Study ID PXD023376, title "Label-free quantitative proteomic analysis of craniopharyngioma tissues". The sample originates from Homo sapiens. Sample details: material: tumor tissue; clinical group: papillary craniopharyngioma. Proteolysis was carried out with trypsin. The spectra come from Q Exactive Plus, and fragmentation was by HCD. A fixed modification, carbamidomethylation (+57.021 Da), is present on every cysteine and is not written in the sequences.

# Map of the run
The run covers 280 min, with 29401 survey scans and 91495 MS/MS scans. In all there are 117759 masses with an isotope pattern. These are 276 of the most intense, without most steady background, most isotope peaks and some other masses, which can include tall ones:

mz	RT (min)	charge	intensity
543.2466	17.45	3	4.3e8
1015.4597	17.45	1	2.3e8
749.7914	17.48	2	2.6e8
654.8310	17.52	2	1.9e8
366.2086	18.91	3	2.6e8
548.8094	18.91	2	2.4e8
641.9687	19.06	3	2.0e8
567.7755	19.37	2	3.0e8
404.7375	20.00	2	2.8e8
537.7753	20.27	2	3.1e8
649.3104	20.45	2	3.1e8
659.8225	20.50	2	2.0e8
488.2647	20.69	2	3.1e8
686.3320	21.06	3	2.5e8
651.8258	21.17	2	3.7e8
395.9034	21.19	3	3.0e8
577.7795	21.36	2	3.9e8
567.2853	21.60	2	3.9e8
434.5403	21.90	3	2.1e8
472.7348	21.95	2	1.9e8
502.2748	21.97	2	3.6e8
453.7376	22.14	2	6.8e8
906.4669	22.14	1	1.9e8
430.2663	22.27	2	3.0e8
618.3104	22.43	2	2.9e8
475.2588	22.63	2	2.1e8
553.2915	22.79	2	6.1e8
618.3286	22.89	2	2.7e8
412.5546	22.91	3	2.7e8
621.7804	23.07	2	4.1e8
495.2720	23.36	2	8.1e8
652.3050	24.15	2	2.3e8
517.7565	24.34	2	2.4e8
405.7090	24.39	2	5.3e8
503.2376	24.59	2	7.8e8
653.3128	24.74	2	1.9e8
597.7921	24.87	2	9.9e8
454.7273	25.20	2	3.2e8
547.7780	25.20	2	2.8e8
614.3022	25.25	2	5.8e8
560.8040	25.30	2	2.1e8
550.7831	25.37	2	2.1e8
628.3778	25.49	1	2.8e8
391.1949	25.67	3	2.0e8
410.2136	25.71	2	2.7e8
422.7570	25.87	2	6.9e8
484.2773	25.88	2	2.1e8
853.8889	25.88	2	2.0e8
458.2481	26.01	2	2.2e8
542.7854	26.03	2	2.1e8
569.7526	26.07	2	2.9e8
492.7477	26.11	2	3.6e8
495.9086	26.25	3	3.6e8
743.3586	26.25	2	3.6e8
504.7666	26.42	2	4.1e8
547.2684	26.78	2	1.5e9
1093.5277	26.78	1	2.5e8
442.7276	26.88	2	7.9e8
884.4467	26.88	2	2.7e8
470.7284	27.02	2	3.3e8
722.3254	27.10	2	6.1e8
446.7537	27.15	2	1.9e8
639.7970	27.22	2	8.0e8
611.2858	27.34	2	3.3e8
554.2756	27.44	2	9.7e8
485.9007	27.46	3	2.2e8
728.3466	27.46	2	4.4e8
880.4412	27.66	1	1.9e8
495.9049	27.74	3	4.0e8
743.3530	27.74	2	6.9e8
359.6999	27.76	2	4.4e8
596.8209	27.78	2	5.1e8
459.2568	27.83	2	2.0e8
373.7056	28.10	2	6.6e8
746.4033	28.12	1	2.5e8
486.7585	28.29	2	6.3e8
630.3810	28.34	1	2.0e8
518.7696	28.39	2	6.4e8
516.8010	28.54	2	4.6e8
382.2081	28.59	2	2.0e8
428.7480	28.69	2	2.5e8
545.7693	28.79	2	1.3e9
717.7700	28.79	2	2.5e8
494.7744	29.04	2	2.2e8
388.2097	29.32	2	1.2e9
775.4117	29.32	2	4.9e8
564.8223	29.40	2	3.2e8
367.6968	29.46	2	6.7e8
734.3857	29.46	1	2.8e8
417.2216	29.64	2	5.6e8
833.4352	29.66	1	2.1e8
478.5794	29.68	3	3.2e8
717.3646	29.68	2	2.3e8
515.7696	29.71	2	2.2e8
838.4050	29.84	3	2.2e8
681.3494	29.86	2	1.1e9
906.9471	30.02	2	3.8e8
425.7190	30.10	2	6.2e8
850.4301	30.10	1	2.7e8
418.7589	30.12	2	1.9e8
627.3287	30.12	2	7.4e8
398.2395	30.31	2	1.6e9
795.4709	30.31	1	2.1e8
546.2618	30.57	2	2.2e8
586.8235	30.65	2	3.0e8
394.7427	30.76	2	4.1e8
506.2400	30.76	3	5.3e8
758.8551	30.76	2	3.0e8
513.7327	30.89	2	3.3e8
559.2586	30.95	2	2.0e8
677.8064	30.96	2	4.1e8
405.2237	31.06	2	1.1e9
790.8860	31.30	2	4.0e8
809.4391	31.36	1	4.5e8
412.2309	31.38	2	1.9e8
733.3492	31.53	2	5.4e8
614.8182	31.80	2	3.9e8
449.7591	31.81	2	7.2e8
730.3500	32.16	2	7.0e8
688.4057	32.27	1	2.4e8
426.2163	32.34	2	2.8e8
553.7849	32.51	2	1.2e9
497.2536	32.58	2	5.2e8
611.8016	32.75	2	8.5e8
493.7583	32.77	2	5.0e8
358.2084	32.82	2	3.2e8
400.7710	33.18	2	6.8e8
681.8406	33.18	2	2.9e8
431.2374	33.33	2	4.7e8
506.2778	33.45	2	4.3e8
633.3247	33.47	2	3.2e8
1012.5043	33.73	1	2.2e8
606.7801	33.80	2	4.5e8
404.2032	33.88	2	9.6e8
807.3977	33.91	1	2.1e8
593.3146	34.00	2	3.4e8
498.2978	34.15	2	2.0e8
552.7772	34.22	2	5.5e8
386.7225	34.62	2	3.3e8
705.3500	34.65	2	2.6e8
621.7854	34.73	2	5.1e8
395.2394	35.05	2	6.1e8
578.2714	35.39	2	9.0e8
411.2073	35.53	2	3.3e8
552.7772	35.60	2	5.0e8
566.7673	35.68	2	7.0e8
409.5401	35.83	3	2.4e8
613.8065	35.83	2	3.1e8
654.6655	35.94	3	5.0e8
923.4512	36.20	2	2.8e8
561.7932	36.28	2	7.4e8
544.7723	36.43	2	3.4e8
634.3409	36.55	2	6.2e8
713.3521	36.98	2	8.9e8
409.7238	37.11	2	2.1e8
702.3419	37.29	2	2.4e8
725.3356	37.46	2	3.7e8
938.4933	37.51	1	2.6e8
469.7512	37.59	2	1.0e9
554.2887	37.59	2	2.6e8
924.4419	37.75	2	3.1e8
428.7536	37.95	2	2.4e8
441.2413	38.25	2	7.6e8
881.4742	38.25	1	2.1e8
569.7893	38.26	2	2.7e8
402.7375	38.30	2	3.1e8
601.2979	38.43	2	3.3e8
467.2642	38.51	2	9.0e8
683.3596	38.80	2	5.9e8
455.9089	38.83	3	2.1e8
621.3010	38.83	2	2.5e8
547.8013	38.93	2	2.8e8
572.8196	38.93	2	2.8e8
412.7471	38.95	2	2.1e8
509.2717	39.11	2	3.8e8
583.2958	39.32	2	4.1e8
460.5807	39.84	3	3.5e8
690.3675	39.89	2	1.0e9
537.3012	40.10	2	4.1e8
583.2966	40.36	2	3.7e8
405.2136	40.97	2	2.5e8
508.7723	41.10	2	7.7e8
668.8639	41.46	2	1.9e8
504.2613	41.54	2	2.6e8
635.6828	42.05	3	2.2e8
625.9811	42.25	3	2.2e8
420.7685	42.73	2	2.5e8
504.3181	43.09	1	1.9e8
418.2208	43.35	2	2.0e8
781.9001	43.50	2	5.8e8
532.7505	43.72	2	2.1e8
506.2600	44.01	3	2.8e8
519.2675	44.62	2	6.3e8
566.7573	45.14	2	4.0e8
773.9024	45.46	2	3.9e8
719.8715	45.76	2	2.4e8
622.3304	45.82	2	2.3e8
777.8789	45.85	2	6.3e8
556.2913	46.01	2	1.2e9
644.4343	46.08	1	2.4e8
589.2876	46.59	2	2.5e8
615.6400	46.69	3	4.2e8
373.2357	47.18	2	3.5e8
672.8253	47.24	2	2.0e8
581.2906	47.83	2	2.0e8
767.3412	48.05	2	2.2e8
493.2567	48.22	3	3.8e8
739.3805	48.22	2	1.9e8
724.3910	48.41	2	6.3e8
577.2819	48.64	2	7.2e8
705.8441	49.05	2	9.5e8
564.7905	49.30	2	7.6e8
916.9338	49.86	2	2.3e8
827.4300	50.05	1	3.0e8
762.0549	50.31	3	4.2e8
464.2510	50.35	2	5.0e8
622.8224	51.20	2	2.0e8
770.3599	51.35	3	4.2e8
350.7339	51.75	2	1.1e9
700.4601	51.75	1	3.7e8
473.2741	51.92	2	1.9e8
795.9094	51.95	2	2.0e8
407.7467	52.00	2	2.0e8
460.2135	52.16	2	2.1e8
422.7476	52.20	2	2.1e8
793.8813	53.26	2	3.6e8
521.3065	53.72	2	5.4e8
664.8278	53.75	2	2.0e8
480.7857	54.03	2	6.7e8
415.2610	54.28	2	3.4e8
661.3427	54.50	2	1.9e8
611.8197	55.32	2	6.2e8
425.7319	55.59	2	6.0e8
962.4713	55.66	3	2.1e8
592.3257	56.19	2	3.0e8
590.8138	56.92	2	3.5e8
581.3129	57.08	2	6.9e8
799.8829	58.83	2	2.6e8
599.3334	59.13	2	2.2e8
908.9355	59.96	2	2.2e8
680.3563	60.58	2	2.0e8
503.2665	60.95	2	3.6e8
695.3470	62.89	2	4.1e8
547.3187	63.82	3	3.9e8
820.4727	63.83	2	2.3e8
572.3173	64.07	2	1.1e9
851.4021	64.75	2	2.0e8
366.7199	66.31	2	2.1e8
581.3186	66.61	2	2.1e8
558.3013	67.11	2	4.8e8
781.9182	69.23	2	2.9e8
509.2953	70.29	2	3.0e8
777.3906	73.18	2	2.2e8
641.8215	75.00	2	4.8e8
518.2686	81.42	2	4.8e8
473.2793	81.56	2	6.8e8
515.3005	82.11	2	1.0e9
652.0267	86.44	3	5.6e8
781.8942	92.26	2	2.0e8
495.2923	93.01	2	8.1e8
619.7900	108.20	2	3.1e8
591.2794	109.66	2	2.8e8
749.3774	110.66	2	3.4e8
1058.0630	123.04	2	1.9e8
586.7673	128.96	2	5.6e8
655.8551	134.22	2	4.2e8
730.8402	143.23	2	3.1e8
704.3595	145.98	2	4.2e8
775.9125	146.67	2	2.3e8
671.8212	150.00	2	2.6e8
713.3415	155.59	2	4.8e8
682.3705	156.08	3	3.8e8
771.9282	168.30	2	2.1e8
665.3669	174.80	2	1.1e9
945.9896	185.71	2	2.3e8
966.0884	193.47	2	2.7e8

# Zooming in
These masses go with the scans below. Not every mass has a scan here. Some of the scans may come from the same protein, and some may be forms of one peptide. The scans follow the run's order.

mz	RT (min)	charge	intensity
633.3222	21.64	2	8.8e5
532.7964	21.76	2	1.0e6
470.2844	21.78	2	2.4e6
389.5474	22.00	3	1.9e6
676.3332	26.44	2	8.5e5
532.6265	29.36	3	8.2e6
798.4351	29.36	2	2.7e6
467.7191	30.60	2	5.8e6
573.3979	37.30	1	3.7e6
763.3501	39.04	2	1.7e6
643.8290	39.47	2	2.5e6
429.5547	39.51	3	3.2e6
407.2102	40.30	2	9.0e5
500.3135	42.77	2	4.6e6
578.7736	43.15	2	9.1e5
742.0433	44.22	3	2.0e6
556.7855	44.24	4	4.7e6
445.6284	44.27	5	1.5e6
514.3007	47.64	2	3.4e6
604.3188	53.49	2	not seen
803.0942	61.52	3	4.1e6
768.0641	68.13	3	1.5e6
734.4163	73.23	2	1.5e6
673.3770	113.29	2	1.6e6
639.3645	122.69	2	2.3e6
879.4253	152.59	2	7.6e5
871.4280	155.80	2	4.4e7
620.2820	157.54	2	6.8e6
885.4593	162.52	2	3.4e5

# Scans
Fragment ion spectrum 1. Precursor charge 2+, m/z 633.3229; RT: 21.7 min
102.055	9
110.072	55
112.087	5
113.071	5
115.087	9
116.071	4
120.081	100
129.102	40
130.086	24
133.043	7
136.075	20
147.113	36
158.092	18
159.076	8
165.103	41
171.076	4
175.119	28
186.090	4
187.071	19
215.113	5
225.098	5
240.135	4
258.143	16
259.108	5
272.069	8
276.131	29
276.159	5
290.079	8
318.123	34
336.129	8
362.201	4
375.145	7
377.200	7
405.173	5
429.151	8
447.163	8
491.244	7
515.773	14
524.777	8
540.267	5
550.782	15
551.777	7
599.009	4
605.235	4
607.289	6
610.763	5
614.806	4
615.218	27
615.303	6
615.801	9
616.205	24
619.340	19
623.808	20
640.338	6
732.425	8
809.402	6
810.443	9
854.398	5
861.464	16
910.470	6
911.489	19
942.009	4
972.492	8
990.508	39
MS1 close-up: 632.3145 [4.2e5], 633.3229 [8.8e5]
Ions assigned:
147.113,y_1 +K
362.201,y_3 +NT
491.244,y_4 +E
619.340,y_5 +K
732.425,y_6 +I
861.464,y_7 +E
990.508,y_8 +E
276.131,b_2 +FQ
405.173,b_3 +E
129.102,y_1-H2O
130.086,y_1-NH3
972.492,y_8-H2O
550.782,y_9-H2O^2
259.108,b_2-NH3
102.055,Imm-E
120.081,Imm-F
Candidates:
#1 FQEEIKENTK - 99%
Protein: Tumor necrosis factor ligand superfamily member 10 (TNFSF10, P50591)

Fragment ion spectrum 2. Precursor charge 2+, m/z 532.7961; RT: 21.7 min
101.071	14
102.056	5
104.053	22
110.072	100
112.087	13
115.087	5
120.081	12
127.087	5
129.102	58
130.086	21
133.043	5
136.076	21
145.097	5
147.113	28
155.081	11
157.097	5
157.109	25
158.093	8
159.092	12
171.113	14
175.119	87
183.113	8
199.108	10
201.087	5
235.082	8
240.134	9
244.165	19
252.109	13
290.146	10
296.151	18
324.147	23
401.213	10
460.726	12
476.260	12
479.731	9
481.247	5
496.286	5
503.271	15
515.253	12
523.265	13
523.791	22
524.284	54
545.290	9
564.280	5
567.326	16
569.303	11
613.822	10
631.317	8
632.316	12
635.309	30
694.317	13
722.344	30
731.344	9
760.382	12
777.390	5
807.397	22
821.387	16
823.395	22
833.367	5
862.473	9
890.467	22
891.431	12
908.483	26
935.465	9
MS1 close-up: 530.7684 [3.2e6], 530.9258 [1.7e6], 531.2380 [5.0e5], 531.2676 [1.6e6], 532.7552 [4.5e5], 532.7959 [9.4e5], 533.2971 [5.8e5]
Ions assigned:
175.119,y_1 +R
401.213,y_3 +PE
569.303,y_5 +AP
908.483,y_8 +PLE
496.286,b_4
567.326,b_5 +A
890.467,b_8 +PPE
157.109,y_1-H2O
158.093,y_1-NH3
240.134,b_4-NH3^2
862.473,a_8
523.791,parent-H2O^2
524.284,parent-NH3^2
102.056,Imm-E
112.087,Imm-R-NH3
Candidates:
#1 RPLEAPPER - 99%
Protein: Tumor necrosis factor alpha-induced protein 2 (TNFAIP2, Q03169)

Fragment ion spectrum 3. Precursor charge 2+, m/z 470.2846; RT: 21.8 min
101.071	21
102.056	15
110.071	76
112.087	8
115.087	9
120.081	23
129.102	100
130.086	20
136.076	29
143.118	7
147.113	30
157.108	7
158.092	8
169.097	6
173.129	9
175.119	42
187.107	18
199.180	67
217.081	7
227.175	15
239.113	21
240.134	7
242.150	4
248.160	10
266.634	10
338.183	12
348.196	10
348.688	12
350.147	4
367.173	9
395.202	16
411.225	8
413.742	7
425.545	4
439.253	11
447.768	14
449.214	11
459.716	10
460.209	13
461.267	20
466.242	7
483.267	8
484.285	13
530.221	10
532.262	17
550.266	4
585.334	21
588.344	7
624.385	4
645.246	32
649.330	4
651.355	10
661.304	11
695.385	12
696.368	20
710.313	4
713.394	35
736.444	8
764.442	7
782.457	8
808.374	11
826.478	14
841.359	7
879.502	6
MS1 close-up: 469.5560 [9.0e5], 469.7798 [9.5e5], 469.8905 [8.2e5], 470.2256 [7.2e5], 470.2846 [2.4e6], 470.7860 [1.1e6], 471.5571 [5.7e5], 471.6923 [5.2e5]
Ions assigned:
147.113,y_1 +K
248.160,y_2 +T
484.285,y_4 +HV
585.334,y_5 +T
713.394,y_6 +Q
826.478,y_7 +L
413.742,y_7^2
227.175,b_2 +LL
129.102,y_1-H2O
130.086,y_1-NH3
695.385,y_6-H2O
696.368,y_6-NH3
348.196,y_6-H2O^2
348.688,y_6-NH3^2
439.253,b_4-NH3
199.180,a_2
338.183,int. THV
367.173,int. QTH
466.242,int. QTHV
101.071,Imm-Q
110.071,Imm-H
Candidates:
#1 LLQTHVTK - 99%
Protein: ATP-sensitive inward rectifier potassium channel 15 (KCNJ15, Q99712)

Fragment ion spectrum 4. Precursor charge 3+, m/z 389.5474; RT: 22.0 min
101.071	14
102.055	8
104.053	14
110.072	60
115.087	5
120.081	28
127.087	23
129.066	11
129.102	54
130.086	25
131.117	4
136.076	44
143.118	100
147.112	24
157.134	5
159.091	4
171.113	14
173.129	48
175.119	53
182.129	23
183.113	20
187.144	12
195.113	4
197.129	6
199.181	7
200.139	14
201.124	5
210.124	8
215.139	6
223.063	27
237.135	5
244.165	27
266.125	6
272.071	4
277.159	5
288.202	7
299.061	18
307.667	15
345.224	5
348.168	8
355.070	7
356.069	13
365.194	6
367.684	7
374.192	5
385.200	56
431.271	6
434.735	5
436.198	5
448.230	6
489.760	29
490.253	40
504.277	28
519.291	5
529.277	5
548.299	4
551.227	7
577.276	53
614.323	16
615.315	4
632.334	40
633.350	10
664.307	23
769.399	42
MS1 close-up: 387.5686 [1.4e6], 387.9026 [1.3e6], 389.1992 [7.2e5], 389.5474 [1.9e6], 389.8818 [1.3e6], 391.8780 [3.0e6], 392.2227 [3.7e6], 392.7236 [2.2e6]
Ions assigned:
175.119,y_1 +R
288.202,y_2 +L
504.277,y_4 +DT
632.334,y_5 +Q
769.399,y_6 +H
385.200,y_6^2
434.735,y_7^2 +V
548.299,y_9^2 +VQ
171.113,b_2 +AV
614.323,y_5-H2O
615.315,y_5-NH3
307.667,y_5-H2O^2
489.760,y_8-H2O^2
490.253,y_8-NH3^2
143.118,a_2
187.144,int. TL-CO
197.129,int. TL-H2O
215.139,int. TL
237.135,int. VH
266.125,int. HQ
365.194,int. QVH
101.071,Imm-Q
110.072,Imm-H
Candidates:
#1 AVQVHQDTLR - 99%
Protein: Protein argonaute-2 (AGO2, Q9UKV8) (or a close relative)

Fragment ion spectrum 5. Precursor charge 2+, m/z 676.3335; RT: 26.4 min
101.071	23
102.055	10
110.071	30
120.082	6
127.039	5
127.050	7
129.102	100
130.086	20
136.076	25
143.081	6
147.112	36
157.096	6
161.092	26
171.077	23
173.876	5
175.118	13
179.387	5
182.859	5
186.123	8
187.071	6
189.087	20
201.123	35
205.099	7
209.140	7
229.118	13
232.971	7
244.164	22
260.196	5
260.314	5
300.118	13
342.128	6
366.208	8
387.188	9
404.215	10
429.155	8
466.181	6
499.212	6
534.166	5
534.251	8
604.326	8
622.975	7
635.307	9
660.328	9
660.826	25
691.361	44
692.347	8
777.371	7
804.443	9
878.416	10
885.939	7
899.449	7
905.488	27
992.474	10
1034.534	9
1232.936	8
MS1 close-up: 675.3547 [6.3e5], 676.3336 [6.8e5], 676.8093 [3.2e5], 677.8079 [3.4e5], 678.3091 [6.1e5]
Ions assigned:
147.112,y_1 +K
404.215,y_3 +QE
604.326,y_5 +TV
691.361,y_6 +S
804.443,y_7 +I
905.488,y_8 +T
1034.534,y_9 +E
189.087,b_2 +TS
129.102,y_1-H2O
130.086,y_1-NH3
387.188,y_3-NH3
171.077,b_2-H2O
300.118,b_3-H2O
429.155,b_4-H2O
161.092,a_2
101.071,Imm-Q
102.055,Imm-E
Candidates:
#1 TSEETISTVQEK - 99%
Protein: Tumor necrosis factor ligand superfamily member 10 (TNFSF10, P50591)

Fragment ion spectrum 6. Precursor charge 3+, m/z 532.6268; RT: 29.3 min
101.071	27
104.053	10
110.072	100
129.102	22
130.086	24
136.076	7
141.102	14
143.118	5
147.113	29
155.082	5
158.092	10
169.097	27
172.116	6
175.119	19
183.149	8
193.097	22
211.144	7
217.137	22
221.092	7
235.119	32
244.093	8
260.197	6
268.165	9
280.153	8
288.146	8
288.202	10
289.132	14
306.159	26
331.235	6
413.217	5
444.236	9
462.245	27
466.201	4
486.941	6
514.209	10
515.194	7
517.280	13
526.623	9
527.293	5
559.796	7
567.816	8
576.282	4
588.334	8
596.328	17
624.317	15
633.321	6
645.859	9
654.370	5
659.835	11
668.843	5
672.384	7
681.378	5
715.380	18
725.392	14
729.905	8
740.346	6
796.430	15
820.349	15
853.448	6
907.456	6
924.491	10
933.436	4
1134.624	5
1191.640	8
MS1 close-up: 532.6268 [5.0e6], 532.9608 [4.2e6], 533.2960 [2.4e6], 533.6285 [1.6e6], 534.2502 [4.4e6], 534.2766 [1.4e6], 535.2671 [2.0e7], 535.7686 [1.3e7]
Ions assigned:
147.113,y_1 +K
260.197,y_2 +L
331.235,y_3 +A
588.334,y_5 +QE
725.392,y_6 +H
796.430,y_7 +A
924.491,y_8 +Q
1134.624,y_10 +PI
567.816,y_10^2
1191.640,y_11 +G
596.328,y_11^2
645.859,y_12^2 +V
681.378,y_13^2 +A
729.905,y_14^2 +P
486.941,y_14^3
235.119,b_2 +HP
306.159,b_3 +A
462.245,b_5 +VG
280.153,b_6^2 +P
672.384,b_7 +I
633.321,b_12^2
668.843,b_13^2 +A
129.102,y_1-H2O
130.086,y_1-NH3
907.456,y_8-NH3
288.146,b_3-H2O
444.236,b_5-H2O
654.370,b_7-H2O
559.796,b_11-H2O^2
624.317,b_12-H2O^2
659.835,b_13-H2O^2
526.623,parent-H2O^3
141.102,int. PA-CO
155.082,int. GP
169.097,int. PA
183.149,int. PI-CO
211.144,int. PI
268.165,int. PAV
466.201,int. AHQE
101.071,Imm-Q
110.072,Imm-H
Candidates:
#1 HPAVGPIQAHQEALK - 99%
Protein: Envoplakin (EVPL, Q92817) (or a close relative)

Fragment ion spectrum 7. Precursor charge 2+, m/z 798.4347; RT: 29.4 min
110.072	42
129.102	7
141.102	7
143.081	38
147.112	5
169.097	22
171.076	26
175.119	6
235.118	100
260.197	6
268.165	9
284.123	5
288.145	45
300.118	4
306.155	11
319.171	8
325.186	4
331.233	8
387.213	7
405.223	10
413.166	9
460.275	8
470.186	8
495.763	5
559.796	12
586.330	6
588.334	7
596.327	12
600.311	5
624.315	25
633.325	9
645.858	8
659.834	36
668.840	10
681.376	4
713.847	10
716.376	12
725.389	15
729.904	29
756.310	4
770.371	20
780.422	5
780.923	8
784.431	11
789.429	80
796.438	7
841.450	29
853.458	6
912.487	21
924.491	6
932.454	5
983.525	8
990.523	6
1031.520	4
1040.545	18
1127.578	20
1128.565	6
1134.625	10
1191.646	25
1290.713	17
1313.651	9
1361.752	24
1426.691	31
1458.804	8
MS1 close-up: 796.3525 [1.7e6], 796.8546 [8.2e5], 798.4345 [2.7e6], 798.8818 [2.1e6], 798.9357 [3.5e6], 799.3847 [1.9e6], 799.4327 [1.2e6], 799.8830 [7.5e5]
The same neutral mass as scan 6, in a different charge state and at about the same time. Recurring here: that scan's y_6, y_8, y_10, y_11, y_11^2, y_12^2, y_13^2 and y_14^2.
Ions assigned:
147.112,y_1 +K
260.197,y_2 +L
331.233,y_3 +A
460.275,y_4 +E
588.334,y_5 +Q
725.389,y_6 +H
924.491,y_8 +QA
1134.625,y_10 +PI
1191.646,y_11 +G
596.327,y_11^2
1290.713,y_12 +V
645.858,y_12^2
1361.752,y_13 +A
681.376,y_13^2
1458.804,y_14 +P
729.904,y_14^2
235.118,b_2 +HP
306.155,b_3 +A
405.223,b_4 +V
633.325,b_12^2
668.840,b_13^2 +A
129.102,y_1-H2O
288.145,b_3-H2O
387.213,b_4-H2O
853.458,b_9-H2O
990.523,b_10-H2O
495.763,b_10-H2O^2
559.796,b_11-H2O^2
624.315,b_12-H2O^2
659.834,b_13-H2O^2
716.376,b_14-H2O^2
789.429,parent-H2O^2
141.102,int. PA-CO
169.097,int. PA
268.165,int. PAV
325.186,int. PAVG
110.072,Imm-H
Candidates:
#1 HPAVGPIQAHQEALK - 99%
Protein: Envoplakin (EVPL, Q92817) (or a close relative)

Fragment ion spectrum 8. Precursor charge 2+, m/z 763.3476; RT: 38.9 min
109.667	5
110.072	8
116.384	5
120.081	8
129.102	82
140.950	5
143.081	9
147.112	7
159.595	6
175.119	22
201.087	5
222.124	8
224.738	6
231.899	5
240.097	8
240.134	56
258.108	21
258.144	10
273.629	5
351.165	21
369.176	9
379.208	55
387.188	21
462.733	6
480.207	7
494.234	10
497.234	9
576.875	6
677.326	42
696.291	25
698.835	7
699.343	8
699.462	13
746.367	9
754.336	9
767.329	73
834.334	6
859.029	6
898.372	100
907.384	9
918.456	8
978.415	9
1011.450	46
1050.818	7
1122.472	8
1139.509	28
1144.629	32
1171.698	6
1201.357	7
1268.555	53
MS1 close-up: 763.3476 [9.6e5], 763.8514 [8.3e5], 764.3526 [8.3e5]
Ions assigned:
175.119,y_1 +R
379.208,y_3 +FG
494.234,y_4 +D
696.291,y_6 +SD
767.329,y_7 +A
898.372,y_8 +M
1011.450,y_9 +L
1139.509,y_10 +Q
1268.555,y_11 +E
698.835,y_12^2 +K
258.144,b_2 +EK
387.188,b_3 +E
240.134,b_2-H2O
369.176,b_3-H2O
497.234,b_4-H2O
240.097,int. EQ-H2O
258.108,int. EQ
120.081,Imm-F
699.343,y_12^2 13C
Candidates:
#1 EKEQLMASDDFGR - 99%
Protein: Spectrin alpha chain, non-erythrocytic 1 (SPTAN1, Q13813)

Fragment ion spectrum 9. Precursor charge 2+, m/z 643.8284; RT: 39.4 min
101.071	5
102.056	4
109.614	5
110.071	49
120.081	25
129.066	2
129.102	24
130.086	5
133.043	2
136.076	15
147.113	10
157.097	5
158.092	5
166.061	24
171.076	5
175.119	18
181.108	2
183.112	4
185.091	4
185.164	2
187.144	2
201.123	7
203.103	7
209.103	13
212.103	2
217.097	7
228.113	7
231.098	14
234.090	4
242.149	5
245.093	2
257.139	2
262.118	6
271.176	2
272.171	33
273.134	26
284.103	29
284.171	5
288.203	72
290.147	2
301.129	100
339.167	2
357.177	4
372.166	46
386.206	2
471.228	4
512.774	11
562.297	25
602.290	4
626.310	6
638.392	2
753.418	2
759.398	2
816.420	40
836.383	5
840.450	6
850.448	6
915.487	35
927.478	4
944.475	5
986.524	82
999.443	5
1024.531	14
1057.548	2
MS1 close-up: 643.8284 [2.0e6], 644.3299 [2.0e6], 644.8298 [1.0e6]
Ions assigned:
175.119,y_1 +R
288.203,y_2 +L
759.398,y_6
816.420,y_7 +G
915.487,y_8 +V
986.524,y_9 +A
562.297,y_10^2 +H
301.129,b_2 +YH
372.166,b_3 +A
999.443,b_9
158.092,y_1-NH3
271.176,y_2-NH3
386.206,y_3-NH3
273.134,a_2
129.102,int. VG-CO
157.097,int. VG
181.108,int. HA-CO
209.103,int. HA
242.149,int. QL
357.177,int. DQL
101.071,Imm-Q
110.071,Imm-H
136.076,Imm-Y
Candidates:
#1 YHAVGDQLDLR - 99%
Protein: Envoplakin (EVPL, Q92817)

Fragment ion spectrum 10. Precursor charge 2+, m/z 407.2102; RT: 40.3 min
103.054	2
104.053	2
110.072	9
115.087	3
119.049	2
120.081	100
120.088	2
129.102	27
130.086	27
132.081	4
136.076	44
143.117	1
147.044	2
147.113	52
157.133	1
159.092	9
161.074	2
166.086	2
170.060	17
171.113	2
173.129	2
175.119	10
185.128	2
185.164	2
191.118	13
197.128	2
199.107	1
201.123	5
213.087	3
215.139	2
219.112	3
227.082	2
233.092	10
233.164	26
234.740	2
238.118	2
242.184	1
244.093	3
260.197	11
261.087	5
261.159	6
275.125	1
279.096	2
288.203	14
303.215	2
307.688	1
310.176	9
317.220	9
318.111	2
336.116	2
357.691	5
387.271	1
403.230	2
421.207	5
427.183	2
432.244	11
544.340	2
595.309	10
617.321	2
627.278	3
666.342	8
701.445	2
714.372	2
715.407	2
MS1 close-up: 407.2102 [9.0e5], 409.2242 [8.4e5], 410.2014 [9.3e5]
Ions assigned:
147.113,y_1 +K
260.197,y_2 +L
317.220,y_3 +G
432.244,y_4 +D
595.309,y_5 +Y
666.342,y_6 +A
219.112,b_2 +FA
129.102,y_1-H2O
130.086,y_1-NH3
191.118,a_2
143.117,int. GL-CO
171.113,int. GL
279.096,int. YD
336.116,int. YDG
120.081,Imm-F
136.076,Imm-Y
Candidates:
#1 FAYDGLK - 99%
Protein: NADH-ubiquinone oxidoreductase 75 kDa subunit, mitochondrial (NDUFS1, P28331)

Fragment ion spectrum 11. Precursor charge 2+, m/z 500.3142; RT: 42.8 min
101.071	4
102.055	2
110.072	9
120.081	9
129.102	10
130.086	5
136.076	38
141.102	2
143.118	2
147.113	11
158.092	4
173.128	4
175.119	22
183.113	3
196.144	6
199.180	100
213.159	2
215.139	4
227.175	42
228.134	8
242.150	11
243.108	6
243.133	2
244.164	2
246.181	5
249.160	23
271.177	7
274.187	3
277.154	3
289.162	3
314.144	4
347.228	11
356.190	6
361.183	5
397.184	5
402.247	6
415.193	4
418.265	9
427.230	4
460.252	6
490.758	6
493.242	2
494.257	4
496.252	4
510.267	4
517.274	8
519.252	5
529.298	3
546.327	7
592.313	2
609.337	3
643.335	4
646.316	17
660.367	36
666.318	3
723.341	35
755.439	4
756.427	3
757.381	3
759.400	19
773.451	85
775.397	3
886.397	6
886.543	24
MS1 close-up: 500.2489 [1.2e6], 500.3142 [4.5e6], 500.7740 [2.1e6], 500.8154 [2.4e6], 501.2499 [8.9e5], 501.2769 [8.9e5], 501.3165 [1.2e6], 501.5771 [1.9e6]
Ions assigned:
147.113,y_1 +K
246.181,y_2 +V
347.228,y_3 +T
418.265,y_4 +A
546.327,y_5 +Q
660.367,y_6 +N
773.451,y_7 +L
886.543,y_8 +L
227.175,b_2 +IL
129.102,y_1-H2O
130.086,y_1-NH3
529.298,y_5-NH3
643.335,y_6-NH3
755.439,y_7-H2O
756.427,y_7-NH3
199.180,a_2
228.134,int. LN
243.108,int. NQ
314.144,int. NQA
356.190,int. LNQ
415.193,int. NQAT
427.230,int. LNQA
101.071,Imm-Q
Candidates:
#1 ILLNQATVK - 99%
Protein: ATP-sensitive inward rectifier potassium channel 15 (KCNJ15, Q99712)

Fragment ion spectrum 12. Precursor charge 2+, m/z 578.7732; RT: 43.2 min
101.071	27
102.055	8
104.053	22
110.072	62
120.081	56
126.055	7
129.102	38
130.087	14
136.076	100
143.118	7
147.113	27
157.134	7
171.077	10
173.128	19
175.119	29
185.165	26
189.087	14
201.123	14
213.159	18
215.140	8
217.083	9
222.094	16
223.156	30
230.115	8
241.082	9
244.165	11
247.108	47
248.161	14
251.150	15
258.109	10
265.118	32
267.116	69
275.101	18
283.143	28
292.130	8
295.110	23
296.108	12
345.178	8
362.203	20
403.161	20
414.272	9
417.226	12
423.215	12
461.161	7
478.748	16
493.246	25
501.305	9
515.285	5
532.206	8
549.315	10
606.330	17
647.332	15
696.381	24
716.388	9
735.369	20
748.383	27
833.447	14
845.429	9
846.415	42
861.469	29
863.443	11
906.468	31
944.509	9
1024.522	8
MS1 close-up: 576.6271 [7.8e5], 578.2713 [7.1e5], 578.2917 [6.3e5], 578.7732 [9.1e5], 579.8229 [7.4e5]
Ions assigned:
147.113,y_1 +K
248.161,y_2 +T
362.203,y_3 +N
493.246,y_4 +M
606.330,y_5 +L
735.369,y_6 +E
863.443,y_7 +Q
129.102,y_1-H2O
130.087,y_1-NH3
345.178,y_3-NH3
845.429,y_7-H2O
846.415,y_7-NH3
423.215,y_7-H2O^2
275.101,b_2-H2O
403.161,b_3-H2O
532.206,b_4-H2O
102.055,a_1
265.118,a_2
101.071,Imm-Q
104.053,Imm-M
136.076,Imm-Y
Candidates:
#1 EYQELMNTK at M+1 - 90%
Protein: Keratin, type II cytoskeletal 5 (KRT5, P13647) (or a close relative)
Further peaks fit a co-eluting peptide: CYHFVFQR (2+, m/z 578.77): y_1 175.119, b_3 461.161, y_4 549.315, y_5 696.381, y_6 833.447

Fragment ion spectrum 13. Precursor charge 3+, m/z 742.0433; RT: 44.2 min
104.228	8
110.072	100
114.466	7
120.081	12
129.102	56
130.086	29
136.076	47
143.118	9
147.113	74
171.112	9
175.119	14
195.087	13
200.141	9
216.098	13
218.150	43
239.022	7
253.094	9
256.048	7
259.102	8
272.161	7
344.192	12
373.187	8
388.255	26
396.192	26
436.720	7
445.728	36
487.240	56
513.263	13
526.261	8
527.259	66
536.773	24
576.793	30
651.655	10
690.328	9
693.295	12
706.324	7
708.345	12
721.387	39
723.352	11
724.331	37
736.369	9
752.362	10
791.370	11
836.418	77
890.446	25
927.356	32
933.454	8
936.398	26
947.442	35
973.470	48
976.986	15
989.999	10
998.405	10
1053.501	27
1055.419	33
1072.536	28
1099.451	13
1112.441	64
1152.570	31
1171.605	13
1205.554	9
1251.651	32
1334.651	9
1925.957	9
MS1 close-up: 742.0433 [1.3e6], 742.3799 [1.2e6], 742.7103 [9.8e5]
Ions assigned:
147.113,y_1 +K
218.150,y_2 +A
388.255,y_4 +GL
721.387,y_7 +GFE
836.418,y_8 +D
973.470,y_9 +H
487.240,y_9^2
1072.536,y_10 +V
536.773,y_10^2
1171.605,y_11 +V
1334.651,y_12 +Y
933.454,y_17^2
976.986,y_18^2 +S
651.655,y_18^3
272.161,b_3 +TGI
690.328,b_7
791.370,b_8 +T
396.192,b_8^2
890.446,b_9 +V
445.728,b_9^2
1053.501,b_10 +Y
527.259,b_10^2
1152.570,b_11 +V
576.793,b_11^2
1251.651,b_12 +V
752.362,b_14^2 +HD
947.442,b_18^2
129.102,y_1-H2O
130.086,y_1-NH3
200.141,y_2-H2O
436.720,b_9-H2O^2
736.369,parent-NH3^3
143.118,int. GI-CO
171.112,int. GI
195.087,int. HG
253.094,int. HD
110.072,Imm-H
120.081,Imm-F
136.076,Imm-Y
Candidates:
#1 TGISHGHTVYVVHDGFEGLAK - 99%
Protein: ATP-dependent 6-phosphofructokinase, liver type (PFKL, P17858)

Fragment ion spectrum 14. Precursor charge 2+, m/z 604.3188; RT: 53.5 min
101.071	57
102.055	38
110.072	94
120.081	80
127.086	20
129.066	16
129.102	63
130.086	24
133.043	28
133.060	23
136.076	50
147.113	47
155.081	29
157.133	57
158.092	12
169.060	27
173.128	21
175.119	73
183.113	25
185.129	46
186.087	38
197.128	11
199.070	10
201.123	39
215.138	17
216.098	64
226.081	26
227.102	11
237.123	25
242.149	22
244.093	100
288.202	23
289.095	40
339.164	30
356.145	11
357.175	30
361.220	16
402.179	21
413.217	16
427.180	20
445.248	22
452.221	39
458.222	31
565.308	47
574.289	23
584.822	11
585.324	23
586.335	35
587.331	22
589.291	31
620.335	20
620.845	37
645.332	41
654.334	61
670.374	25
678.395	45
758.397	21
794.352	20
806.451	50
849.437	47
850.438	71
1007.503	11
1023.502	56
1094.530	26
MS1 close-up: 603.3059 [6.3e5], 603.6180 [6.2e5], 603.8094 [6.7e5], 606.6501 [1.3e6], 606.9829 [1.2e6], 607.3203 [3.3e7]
Ions assigned:
175.119,y_1 +R
452.221,y_3 +NY
565.308,y_4 +I
678.395,y_5 +I
806.451,y_6 +Q
1023.502,y_8 +GC
1094.530,y_9 +A
185.129,b_2 +LA
242.149,b_3 +G
402.179,b_4 +C
158.092,y_1-NH3
157.133,a_2
289.095,int. AGC
101.071,Imm-Q
133.043,Imm-C(cam)
136.076,Imm-Y
Candidates:
#1 LAGCQIINYR - 99%
Protein: Clathrin heavy chain 1 (CLTC, Q00610)

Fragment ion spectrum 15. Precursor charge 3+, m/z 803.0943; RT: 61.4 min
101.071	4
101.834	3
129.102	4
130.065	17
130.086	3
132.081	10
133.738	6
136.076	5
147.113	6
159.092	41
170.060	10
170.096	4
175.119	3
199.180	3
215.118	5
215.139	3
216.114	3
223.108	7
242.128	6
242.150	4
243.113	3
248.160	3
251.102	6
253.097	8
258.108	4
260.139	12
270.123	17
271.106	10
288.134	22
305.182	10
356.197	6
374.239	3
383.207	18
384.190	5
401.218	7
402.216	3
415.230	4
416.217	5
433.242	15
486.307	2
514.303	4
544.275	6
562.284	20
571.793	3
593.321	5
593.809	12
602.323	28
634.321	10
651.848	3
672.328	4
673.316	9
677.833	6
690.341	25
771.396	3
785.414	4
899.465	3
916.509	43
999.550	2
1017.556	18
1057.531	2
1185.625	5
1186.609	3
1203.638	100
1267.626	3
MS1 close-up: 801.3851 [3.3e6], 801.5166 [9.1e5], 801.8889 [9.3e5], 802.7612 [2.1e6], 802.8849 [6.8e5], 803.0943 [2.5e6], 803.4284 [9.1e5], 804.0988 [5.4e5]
Ions assigned: none made
Candidates: no peptide assigned

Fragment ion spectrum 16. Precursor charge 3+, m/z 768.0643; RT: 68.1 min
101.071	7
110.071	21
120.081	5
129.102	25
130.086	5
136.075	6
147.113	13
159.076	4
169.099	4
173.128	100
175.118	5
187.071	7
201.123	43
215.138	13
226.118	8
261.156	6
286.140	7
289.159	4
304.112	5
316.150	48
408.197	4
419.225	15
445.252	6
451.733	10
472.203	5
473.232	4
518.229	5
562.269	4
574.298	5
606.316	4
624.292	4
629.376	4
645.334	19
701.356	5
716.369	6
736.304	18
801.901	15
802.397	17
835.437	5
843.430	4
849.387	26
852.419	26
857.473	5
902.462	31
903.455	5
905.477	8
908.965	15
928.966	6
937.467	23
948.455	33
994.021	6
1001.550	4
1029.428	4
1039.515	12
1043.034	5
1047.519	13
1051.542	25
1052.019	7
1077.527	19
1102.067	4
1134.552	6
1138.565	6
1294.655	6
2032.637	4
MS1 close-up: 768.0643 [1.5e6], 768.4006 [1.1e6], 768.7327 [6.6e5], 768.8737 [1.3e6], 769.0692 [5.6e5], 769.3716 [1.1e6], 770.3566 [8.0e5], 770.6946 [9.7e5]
Ions assigned:
147.113,y_1 +K
261.156,y_2 +N
419.225,y_4 +SA
902.462,y_9
451.733,y_9^2
1039.515,y_10 +H
1294.655,y_13 +GVV
716.369,y_14^2 +H
801.901,y_16^2 +GN
852.419,y_17^2 +T
908.965,y_18^2 +L
937.467,y_19^2 +G
994.021,y_20^2 +L
1051.542,y_21^2 +D
701.356,y_21^3
201.123,b_2 +TV
316.150,b_3 +D
129.102,y_1-H2O
130.086,y_1-NH3
843.430,y_17-H2O^2
928.966,y_19-NH3^2
1043.034,y_21-NH3^2
1047.519,b_11-H2O
574.298,b_12-NH3^2
173.128,a_2
159.076,int. TG
187.071,int. AD
215.138,int. LT
286.140,int. DLG
408.197,int. NHGV
110.071,Imm-H
802.397,y_16^2 13C
Candidates:
#1 TVDLGLTGNHGVVHPSLADSANK - 99%
Protein: Complex I assembly factor ACAD9, mitochondrial (ACAD9, Q9H845)

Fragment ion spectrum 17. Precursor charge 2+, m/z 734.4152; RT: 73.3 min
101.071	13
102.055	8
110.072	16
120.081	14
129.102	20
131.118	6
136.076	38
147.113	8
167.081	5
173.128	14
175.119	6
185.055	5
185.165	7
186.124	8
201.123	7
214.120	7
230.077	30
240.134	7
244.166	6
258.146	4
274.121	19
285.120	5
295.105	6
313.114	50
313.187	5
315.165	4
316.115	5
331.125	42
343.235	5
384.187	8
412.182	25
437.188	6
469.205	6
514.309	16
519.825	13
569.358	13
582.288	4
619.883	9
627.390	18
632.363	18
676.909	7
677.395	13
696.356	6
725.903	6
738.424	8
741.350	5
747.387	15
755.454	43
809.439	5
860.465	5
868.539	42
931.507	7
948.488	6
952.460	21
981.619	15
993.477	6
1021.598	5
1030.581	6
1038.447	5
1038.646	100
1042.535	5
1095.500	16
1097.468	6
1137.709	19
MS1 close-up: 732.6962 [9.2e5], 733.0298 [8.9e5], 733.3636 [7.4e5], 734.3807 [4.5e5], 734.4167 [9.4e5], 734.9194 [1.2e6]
Ions assigned:
147.113,y_1 +K
244.166,y_2 +P
514.309,y_4 +NR
627.390,y_5 +L
755.454,y_6 +Q
868.539,y_7 +I
981.619,y_8 +L
1038.646,y_9 +G
519.825,y_9^2
1137.709,y_10 +V
569.358,y_10^2
619.883,y_11^2 +T
676.909,y_12^2 +N
230.077,b_2 +N(deam)N
331.125,b_3 +T
129.102,y_1-H2O
738.424,y_6-NH3
313.114,b_3-H2O
412.182,b_4-H2O
469.205,b_5-H2O
582.288,b_6-H2O
696.356,b_7-NH3
725.903,parent-NH3^2
173.128,int. TV-CO
201.123,int. TV
240.134,int. TVG-H2O
258.146,int. TVG
315.165,int. NTV
101.071,Imm-Q
Candidates:
#1 N(deam)NTVGLIQLNRPK - 60%
#2 NN(deam)TVGLIQLNRPK - 35%
The peaks do not settle the modification site.
Protein: Enoyl-CoA hydratase, mitochondrial (ECHS1, P30084)

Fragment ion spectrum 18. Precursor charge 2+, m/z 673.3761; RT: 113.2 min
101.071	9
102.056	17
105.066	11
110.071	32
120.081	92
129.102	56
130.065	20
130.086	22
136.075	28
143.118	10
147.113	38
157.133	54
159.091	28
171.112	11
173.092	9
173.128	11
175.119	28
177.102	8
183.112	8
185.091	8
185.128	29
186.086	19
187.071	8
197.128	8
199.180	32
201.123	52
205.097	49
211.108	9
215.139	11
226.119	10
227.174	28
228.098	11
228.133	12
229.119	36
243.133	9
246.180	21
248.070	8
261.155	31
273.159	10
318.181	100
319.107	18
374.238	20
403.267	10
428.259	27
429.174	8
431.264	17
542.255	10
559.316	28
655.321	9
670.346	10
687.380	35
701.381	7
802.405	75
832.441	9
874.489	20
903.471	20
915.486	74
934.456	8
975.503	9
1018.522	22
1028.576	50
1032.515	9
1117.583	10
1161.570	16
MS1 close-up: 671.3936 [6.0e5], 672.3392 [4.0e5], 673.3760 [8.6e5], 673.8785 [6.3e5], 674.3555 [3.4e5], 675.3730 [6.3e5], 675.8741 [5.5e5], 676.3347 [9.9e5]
Ions assigned:
147.113,y_1 +K
261.155,y_2 +N
374.238,y_3 +L
559.316,y_5 +GQ
687.380,y_6 +Q
802.405,y_7 +D
915.486,y_8 +L
1028.576,y_9 +L
205.097,b_2 +FG
318.181,b_3 +I
431.264,b_4 +L
129.102,y_1-H2O
130.086,y_1-NH3
670.346,y_6-NH3
177.102,a_2
403.267,a_4
143.118,int. GI-CO
171.112,int. GI
186.086,int. QG
199.180,int. IL-CO
201.123,int. LD-CO
227.174,int. IL
228.133,int. LN
229.119,int. LD
429.174,int. DQGQ
101.071,Imm-Q
120.081,Imm-F
Candidates:
#1 FGILLDQGQLNK - 99%
Protein: Clathrin heavy chain 1 (CLTC, Q00610) (or a close relative)

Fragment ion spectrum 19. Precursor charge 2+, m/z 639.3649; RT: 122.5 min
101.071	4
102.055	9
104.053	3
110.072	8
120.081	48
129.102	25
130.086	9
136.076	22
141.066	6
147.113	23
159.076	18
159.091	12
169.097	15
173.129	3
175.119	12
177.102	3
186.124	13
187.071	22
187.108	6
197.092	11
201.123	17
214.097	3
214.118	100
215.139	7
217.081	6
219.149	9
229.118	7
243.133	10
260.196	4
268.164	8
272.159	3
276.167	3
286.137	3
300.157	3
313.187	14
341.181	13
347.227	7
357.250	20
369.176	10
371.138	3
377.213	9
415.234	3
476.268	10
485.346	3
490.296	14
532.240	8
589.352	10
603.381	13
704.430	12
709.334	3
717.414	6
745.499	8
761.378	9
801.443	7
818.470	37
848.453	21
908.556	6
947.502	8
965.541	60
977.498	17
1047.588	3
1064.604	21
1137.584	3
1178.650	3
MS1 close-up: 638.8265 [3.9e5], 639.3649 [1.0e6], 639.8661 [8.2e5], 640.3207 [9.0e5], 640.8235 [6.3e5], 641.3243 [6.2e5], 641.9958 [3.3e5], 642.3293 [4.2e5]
Ions assigned:
175.119,y_1 +R
276.167,y_2 +T
377.213,y_3 +T
490.296,y_4 +L
603.381,y_5 +I
704.430,y_6 +T
818.470,y_7 +N
965.541,y_8 +F
1064.604,y_9 +V
1178.650,y_10 +N
214.118,b_2 +VN
313.187,b_3 +V
801.443,y_7-NH3
1047.588,y_9-NH3
197.092,b_2-NH3
186.124,a_2
215.139,int. TI
120.081,Imm-F
Candidates:
#1 VNVFNTILTTR - 99%
Protein: Annexin A1 (ANXA1, P04083)

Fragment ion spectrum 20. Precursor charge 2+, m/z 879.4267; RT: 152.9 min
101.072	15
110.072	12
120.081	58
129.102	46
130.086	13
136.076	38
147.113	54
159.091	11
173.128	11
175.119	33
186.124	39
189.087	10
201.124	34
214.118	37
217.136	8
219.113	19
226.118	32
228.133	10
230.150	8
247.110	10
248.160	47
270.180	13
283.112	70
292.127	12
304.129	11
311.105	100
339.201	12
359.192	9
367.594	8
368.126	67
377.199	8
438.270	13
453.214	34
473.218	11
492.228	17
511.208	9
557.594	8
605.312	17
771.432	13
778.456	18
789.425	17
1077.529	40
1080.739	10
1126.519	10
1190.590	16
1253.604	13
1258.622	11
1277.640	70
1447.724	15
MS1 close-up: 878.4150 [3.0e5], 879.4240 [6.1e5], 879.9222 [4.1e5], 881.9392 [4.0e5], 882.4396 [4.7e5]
Ions assigned:
147.113,y_1 +K
248.160,y_2 +T
377.199,y_3 +E
492.228,y_4 +D
605.312,y_5 +L
789.425,y_7 +AI
1077.529,y_9 +CQ
1190.590,y_10 +L
1277.640,y_11 +S
1447.724,y_13 +GI
311.105,b_2 +M(ox)Y
368.126,b_3 +G
129.102,y_1-H2O
130.086,y_1-NH3
230.150,y_2-H2O
359.192,y_3-H2O
771.432,y_7-H2O
304.129,b_3-CH4SO
283.112,a_2
173.128,int. IS-CO
201.124,int. IS
473.218,int. LCQA
101.072,Imm-Q
136.076,Imm-Y
Candidates:
#1 M(ox)YGISLCQAILDETK - 99%
Protein: Annexin A1 (ANXA1, P04083)

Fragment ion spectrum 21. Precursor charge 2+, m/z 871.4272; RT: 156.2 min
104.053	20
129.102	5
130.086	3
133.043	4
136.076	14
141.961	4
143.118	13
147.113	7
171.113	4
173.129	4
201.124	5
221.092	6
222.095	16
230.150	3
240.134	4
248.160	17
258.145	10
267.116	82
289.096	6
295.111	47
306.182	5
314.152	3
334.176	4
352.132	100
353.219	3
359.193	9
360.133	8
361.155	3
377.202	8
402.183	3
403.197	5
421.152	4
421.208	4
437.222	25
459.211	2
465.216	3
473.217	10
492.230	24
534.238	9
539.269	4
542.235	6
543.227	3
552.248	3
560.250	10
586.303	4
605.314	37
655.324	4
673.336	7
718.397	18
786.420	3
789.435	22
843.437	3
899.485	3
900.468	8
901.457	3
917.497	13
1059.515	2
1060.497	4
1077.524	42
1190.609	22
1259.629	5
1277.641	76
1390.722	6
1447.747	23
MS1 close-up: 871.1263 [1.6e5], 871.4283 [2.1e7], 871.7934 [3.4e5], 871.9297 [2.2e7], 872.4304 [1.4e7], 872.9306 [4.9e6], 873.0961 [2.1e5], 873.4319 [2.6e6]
Compared with scan 20, this peptide measures about 16.00 Da lighter. Shared peaks include scan 20's y_3, y_4, y_5, y_7, y_9, y_10, y_11 and y_13. Moved by the same mass: scan 20's b_2 to 295.111, b_3 to 352.132.
Ions assigned:
147.113,y_1 +K
248.160,y_2 +T
377.202,y_3 +E
492.230,y_4 +D
605.314,y_5 +L
718.397,y_6 +I
789.435,y_7 +A
917.497,y_8 +Q
1077.524,y_9 +C
539.269,y_9^2
1190.609,y_10 +L
1277.641,y_11 +S
1390.722,y_12 +I
1447.747,y_13 +G
295.111,b_2 +MY
352.132,b_3 +G
465.216,b_4 +I
552.248,b_5 +S
129.102,y_1-H2O
130.086,y_1-NH3
230.150,y_2-H2O
359.193,y_3-H2O
899.485,y_8-H2O
900.468,y_8-NH3
1059.515,y_9-H2O
1060.497,y_9-NH3
1259.629,y_11-H2O
534.238,b_5-H2O
267.116,a_2
437.222,a_4
143.118,int. GI-CO
171.113,int. GI
173.129,int. IS-CO
201.124,int. IS
221.092,int. YG
240.134,int. GIS-H2O
258.145,int. GIS
289.096,int. CQ
334.176,int. YGI
360.133,int. CQA
361.155,int. SLC
402.183,int. LCQ
421.208,int. YGIS
459.211,int. LDET
473.217,int. LCQA
104.053,Imm-M
133.043,Imm-C(cam)
136.076,Imm-Y
Candidates:
#1 MYGISLCQAILDETK - 99%
Protein: Annexin A1 (ANXA1, P04083)

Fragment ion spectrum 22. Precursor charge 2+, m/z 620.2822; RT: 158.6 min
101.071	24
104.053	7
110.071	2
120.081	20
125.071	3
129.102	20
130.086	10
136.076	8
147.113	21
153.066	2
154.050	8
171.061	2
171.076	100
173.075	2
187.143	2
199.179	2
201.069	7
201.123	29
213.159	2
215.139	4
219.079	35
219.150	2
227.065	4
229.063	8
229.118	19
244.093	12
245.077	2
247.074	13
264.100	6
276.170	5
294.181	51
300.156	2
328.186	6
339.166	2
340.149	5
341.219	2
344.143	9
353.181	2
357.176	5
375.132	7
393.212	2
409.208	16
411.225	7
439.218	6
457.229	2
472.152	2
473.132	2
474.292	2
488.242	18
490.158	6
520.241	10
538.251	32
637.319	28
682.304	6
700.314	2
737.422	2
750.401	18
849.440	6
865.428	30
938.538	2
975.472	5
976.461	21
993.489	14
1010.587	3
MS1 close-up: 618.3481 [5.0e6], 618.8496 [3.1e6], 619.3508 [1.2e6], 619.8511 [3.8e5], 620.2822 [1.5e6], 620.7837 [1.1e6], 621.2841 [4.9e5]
Ions assigned:
147.113,y_1 +K
294.181,y_2 +F
409.208,y_3 +D
538.251,y_4 +E
637.319,y_5 +V
750.401,y_6 +L
865.428,y_7 +D
375.132,b_3 +NME
490.158,b_4 +D
129.102,y_1-H2O
130.086,y_1-NH3
276.170,y_2-H2O
520.241,y_4-H2O
976.461,y_8-H2O
229.063,b_2-NH3
472.152,b_4-H2O
473.132,b_4-NH3
201.123,int. DL-CO
213.159,int. LV
227.065,int. ED-H2O
229.118,int. DL
245.077,int. ED
328.186,int. DLV
344.143,int. VED
457.229,int. EDLV
104.053,Imm-M
120.081,Imm-F
Candidates:
#1 NMEDLVEDFK - 99%
Protein: Keratin, type II cytoskeletal 3 (KRT3, P12035) (or a close relative)

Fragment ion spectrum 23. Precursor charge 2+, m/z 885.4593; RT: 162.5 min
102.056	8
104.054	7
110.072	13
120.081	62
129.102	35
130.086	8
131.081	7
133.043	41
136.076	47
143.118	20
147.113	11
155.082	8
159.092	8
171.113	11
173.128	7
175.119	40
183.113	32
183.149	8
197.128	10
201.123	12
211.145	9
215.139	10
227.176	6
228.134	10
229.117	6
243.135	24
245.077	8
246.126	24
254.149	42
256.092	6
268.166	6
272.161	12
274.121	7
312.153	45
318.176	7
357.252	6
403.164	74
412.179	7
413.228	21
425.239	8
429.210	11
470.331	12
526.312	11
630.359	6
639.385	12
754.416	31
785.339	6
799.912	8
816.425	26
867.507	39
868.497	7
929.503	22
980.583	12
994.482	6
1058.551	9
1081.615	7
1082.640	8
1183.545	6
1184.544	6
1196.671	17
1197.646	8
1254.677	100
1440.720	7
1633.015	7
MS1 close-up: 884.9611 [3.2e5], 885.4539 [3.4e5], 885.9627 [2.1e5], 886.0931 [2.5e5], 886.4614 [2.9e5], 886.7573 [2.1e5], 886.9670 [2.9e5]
Ions assigned:
147.113,y_1 +K
470.331,y_4 +PLL
630.359,y_5 +C
816.425,y_7 +GE
929.503,y_8 +L
1058.551,y_9 +E
1254.677,y_11 +PV
243.135,b_2 +LE
403.164,b_3 +C
129.102,y_1-H2O
130.086,y_1-NH3
215.139,a_2
102.056,Imm-E
133.043,Imm-C(cam)
Candidates:
#1 LECLPVELGECPLLK - 99%
Protein: Volume-regulated anion channel subunit LRRC8A (LRRC8A, Q8IWT6)

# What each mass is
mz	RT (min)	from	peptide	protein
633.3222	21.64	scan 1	FQEEIKENTK	TNFSF10
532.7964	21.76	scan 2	RPLEAPPER	TNFAIP2
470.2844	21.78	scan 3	LLQTHVTK	KCNJ15
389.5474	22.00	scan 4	AVQVHQDTLR	AGO2 (or a close relative)
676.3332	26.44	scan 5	TSEETISTVQEK	TNFSF10
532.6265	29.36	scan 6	HPAVGPIQAHQEALK	EVPL (or a close relative)
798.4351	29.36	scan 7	HPAVGPIQAHQEALK	EVPL (or a close relative)
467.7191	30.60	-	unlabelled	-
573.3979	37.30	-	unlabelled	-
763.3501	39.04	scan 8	EKEQLMASDDFGR	SPTAN1
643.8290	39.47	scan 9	YHAVGDQLDLR	EVPL
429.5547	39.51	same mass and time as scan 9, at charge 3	YHAVGDQLDLR	EVPL
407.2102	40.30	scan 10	FAYDGLK	NDUFS1
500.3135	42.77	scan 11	ILLNQATVK	KCNJ15
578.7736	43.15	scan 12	EYQELMNTK at M+1	KRT5 (or a close relative)
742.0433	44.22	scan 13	TGISHGHTVYVVHDGFEGLAK	PFKL
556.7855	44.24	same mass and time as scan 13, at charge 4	TGISHGHTVYVVHDGFEGLAK	PFKL
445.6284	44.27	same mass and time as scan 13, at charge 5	TGISHGHTVYVVHDGFEGLAK	PFKL
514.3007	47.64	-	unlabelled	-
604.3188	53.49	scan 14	LAGCQIINYR	CLTC
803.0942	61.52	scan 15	unlabelled	-
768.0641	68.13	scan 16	TVDLGLTGNHGVVHPSLADSANK	ACAD9
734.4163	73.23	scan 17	N(deam)NTVGLIQLNRPK (site uncertain)	ECHS1
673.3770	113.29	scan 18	FGILLDQGQLNK	CLTC (or a close relative)
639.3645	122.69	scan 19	VNVFNTILTTR	ANXA1
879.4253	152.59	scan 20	M(ox)YGISLCQAILDETK	ANXA1
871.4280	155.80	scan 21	MYGISLCQAILDETK	ANXA1
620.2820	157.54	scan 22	NMEDLVEDFK	KRT3 (or a close relative)
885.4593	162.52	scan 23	LECLPVELGECPLLK	LRRC8A

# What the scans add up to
- Scans 1 and 5: 2 peptides of Tumor necrosis factor ligand superfamily member 10 (TNFSF10, P50591). These scans cover residues 95-106 and 192-201 of its 281 residues.
- Scans 3 and 11: 2 peptides of ATP-sensitive inward rectifier potassium channel 15 (KCNJ15, Q99712). These scans cover residues 216-223 and 228-236 of its 375 residues.
- Scans 6, 7 and 9: 2 peptides of Envoplakin (EVPL, Q92817). These scans cover residues 298-312 and 731-741 of its 2033 residues. 1 of the peptides could also come from a close relative.
- Scans 14 and 18: 2 peptides of Clathrin heavy chain 1 (CLTC, Q00610). These scans cover residues 148-157 and 418-429 of its 1675 residues. 1 of the peptides could also come from a close relative.
- Scans 19, 20 and 21: 2 peptides of Annexin A1 (ANXA1, P04083). These scans cover residues 218-228 and 318-332 of its 346 residues.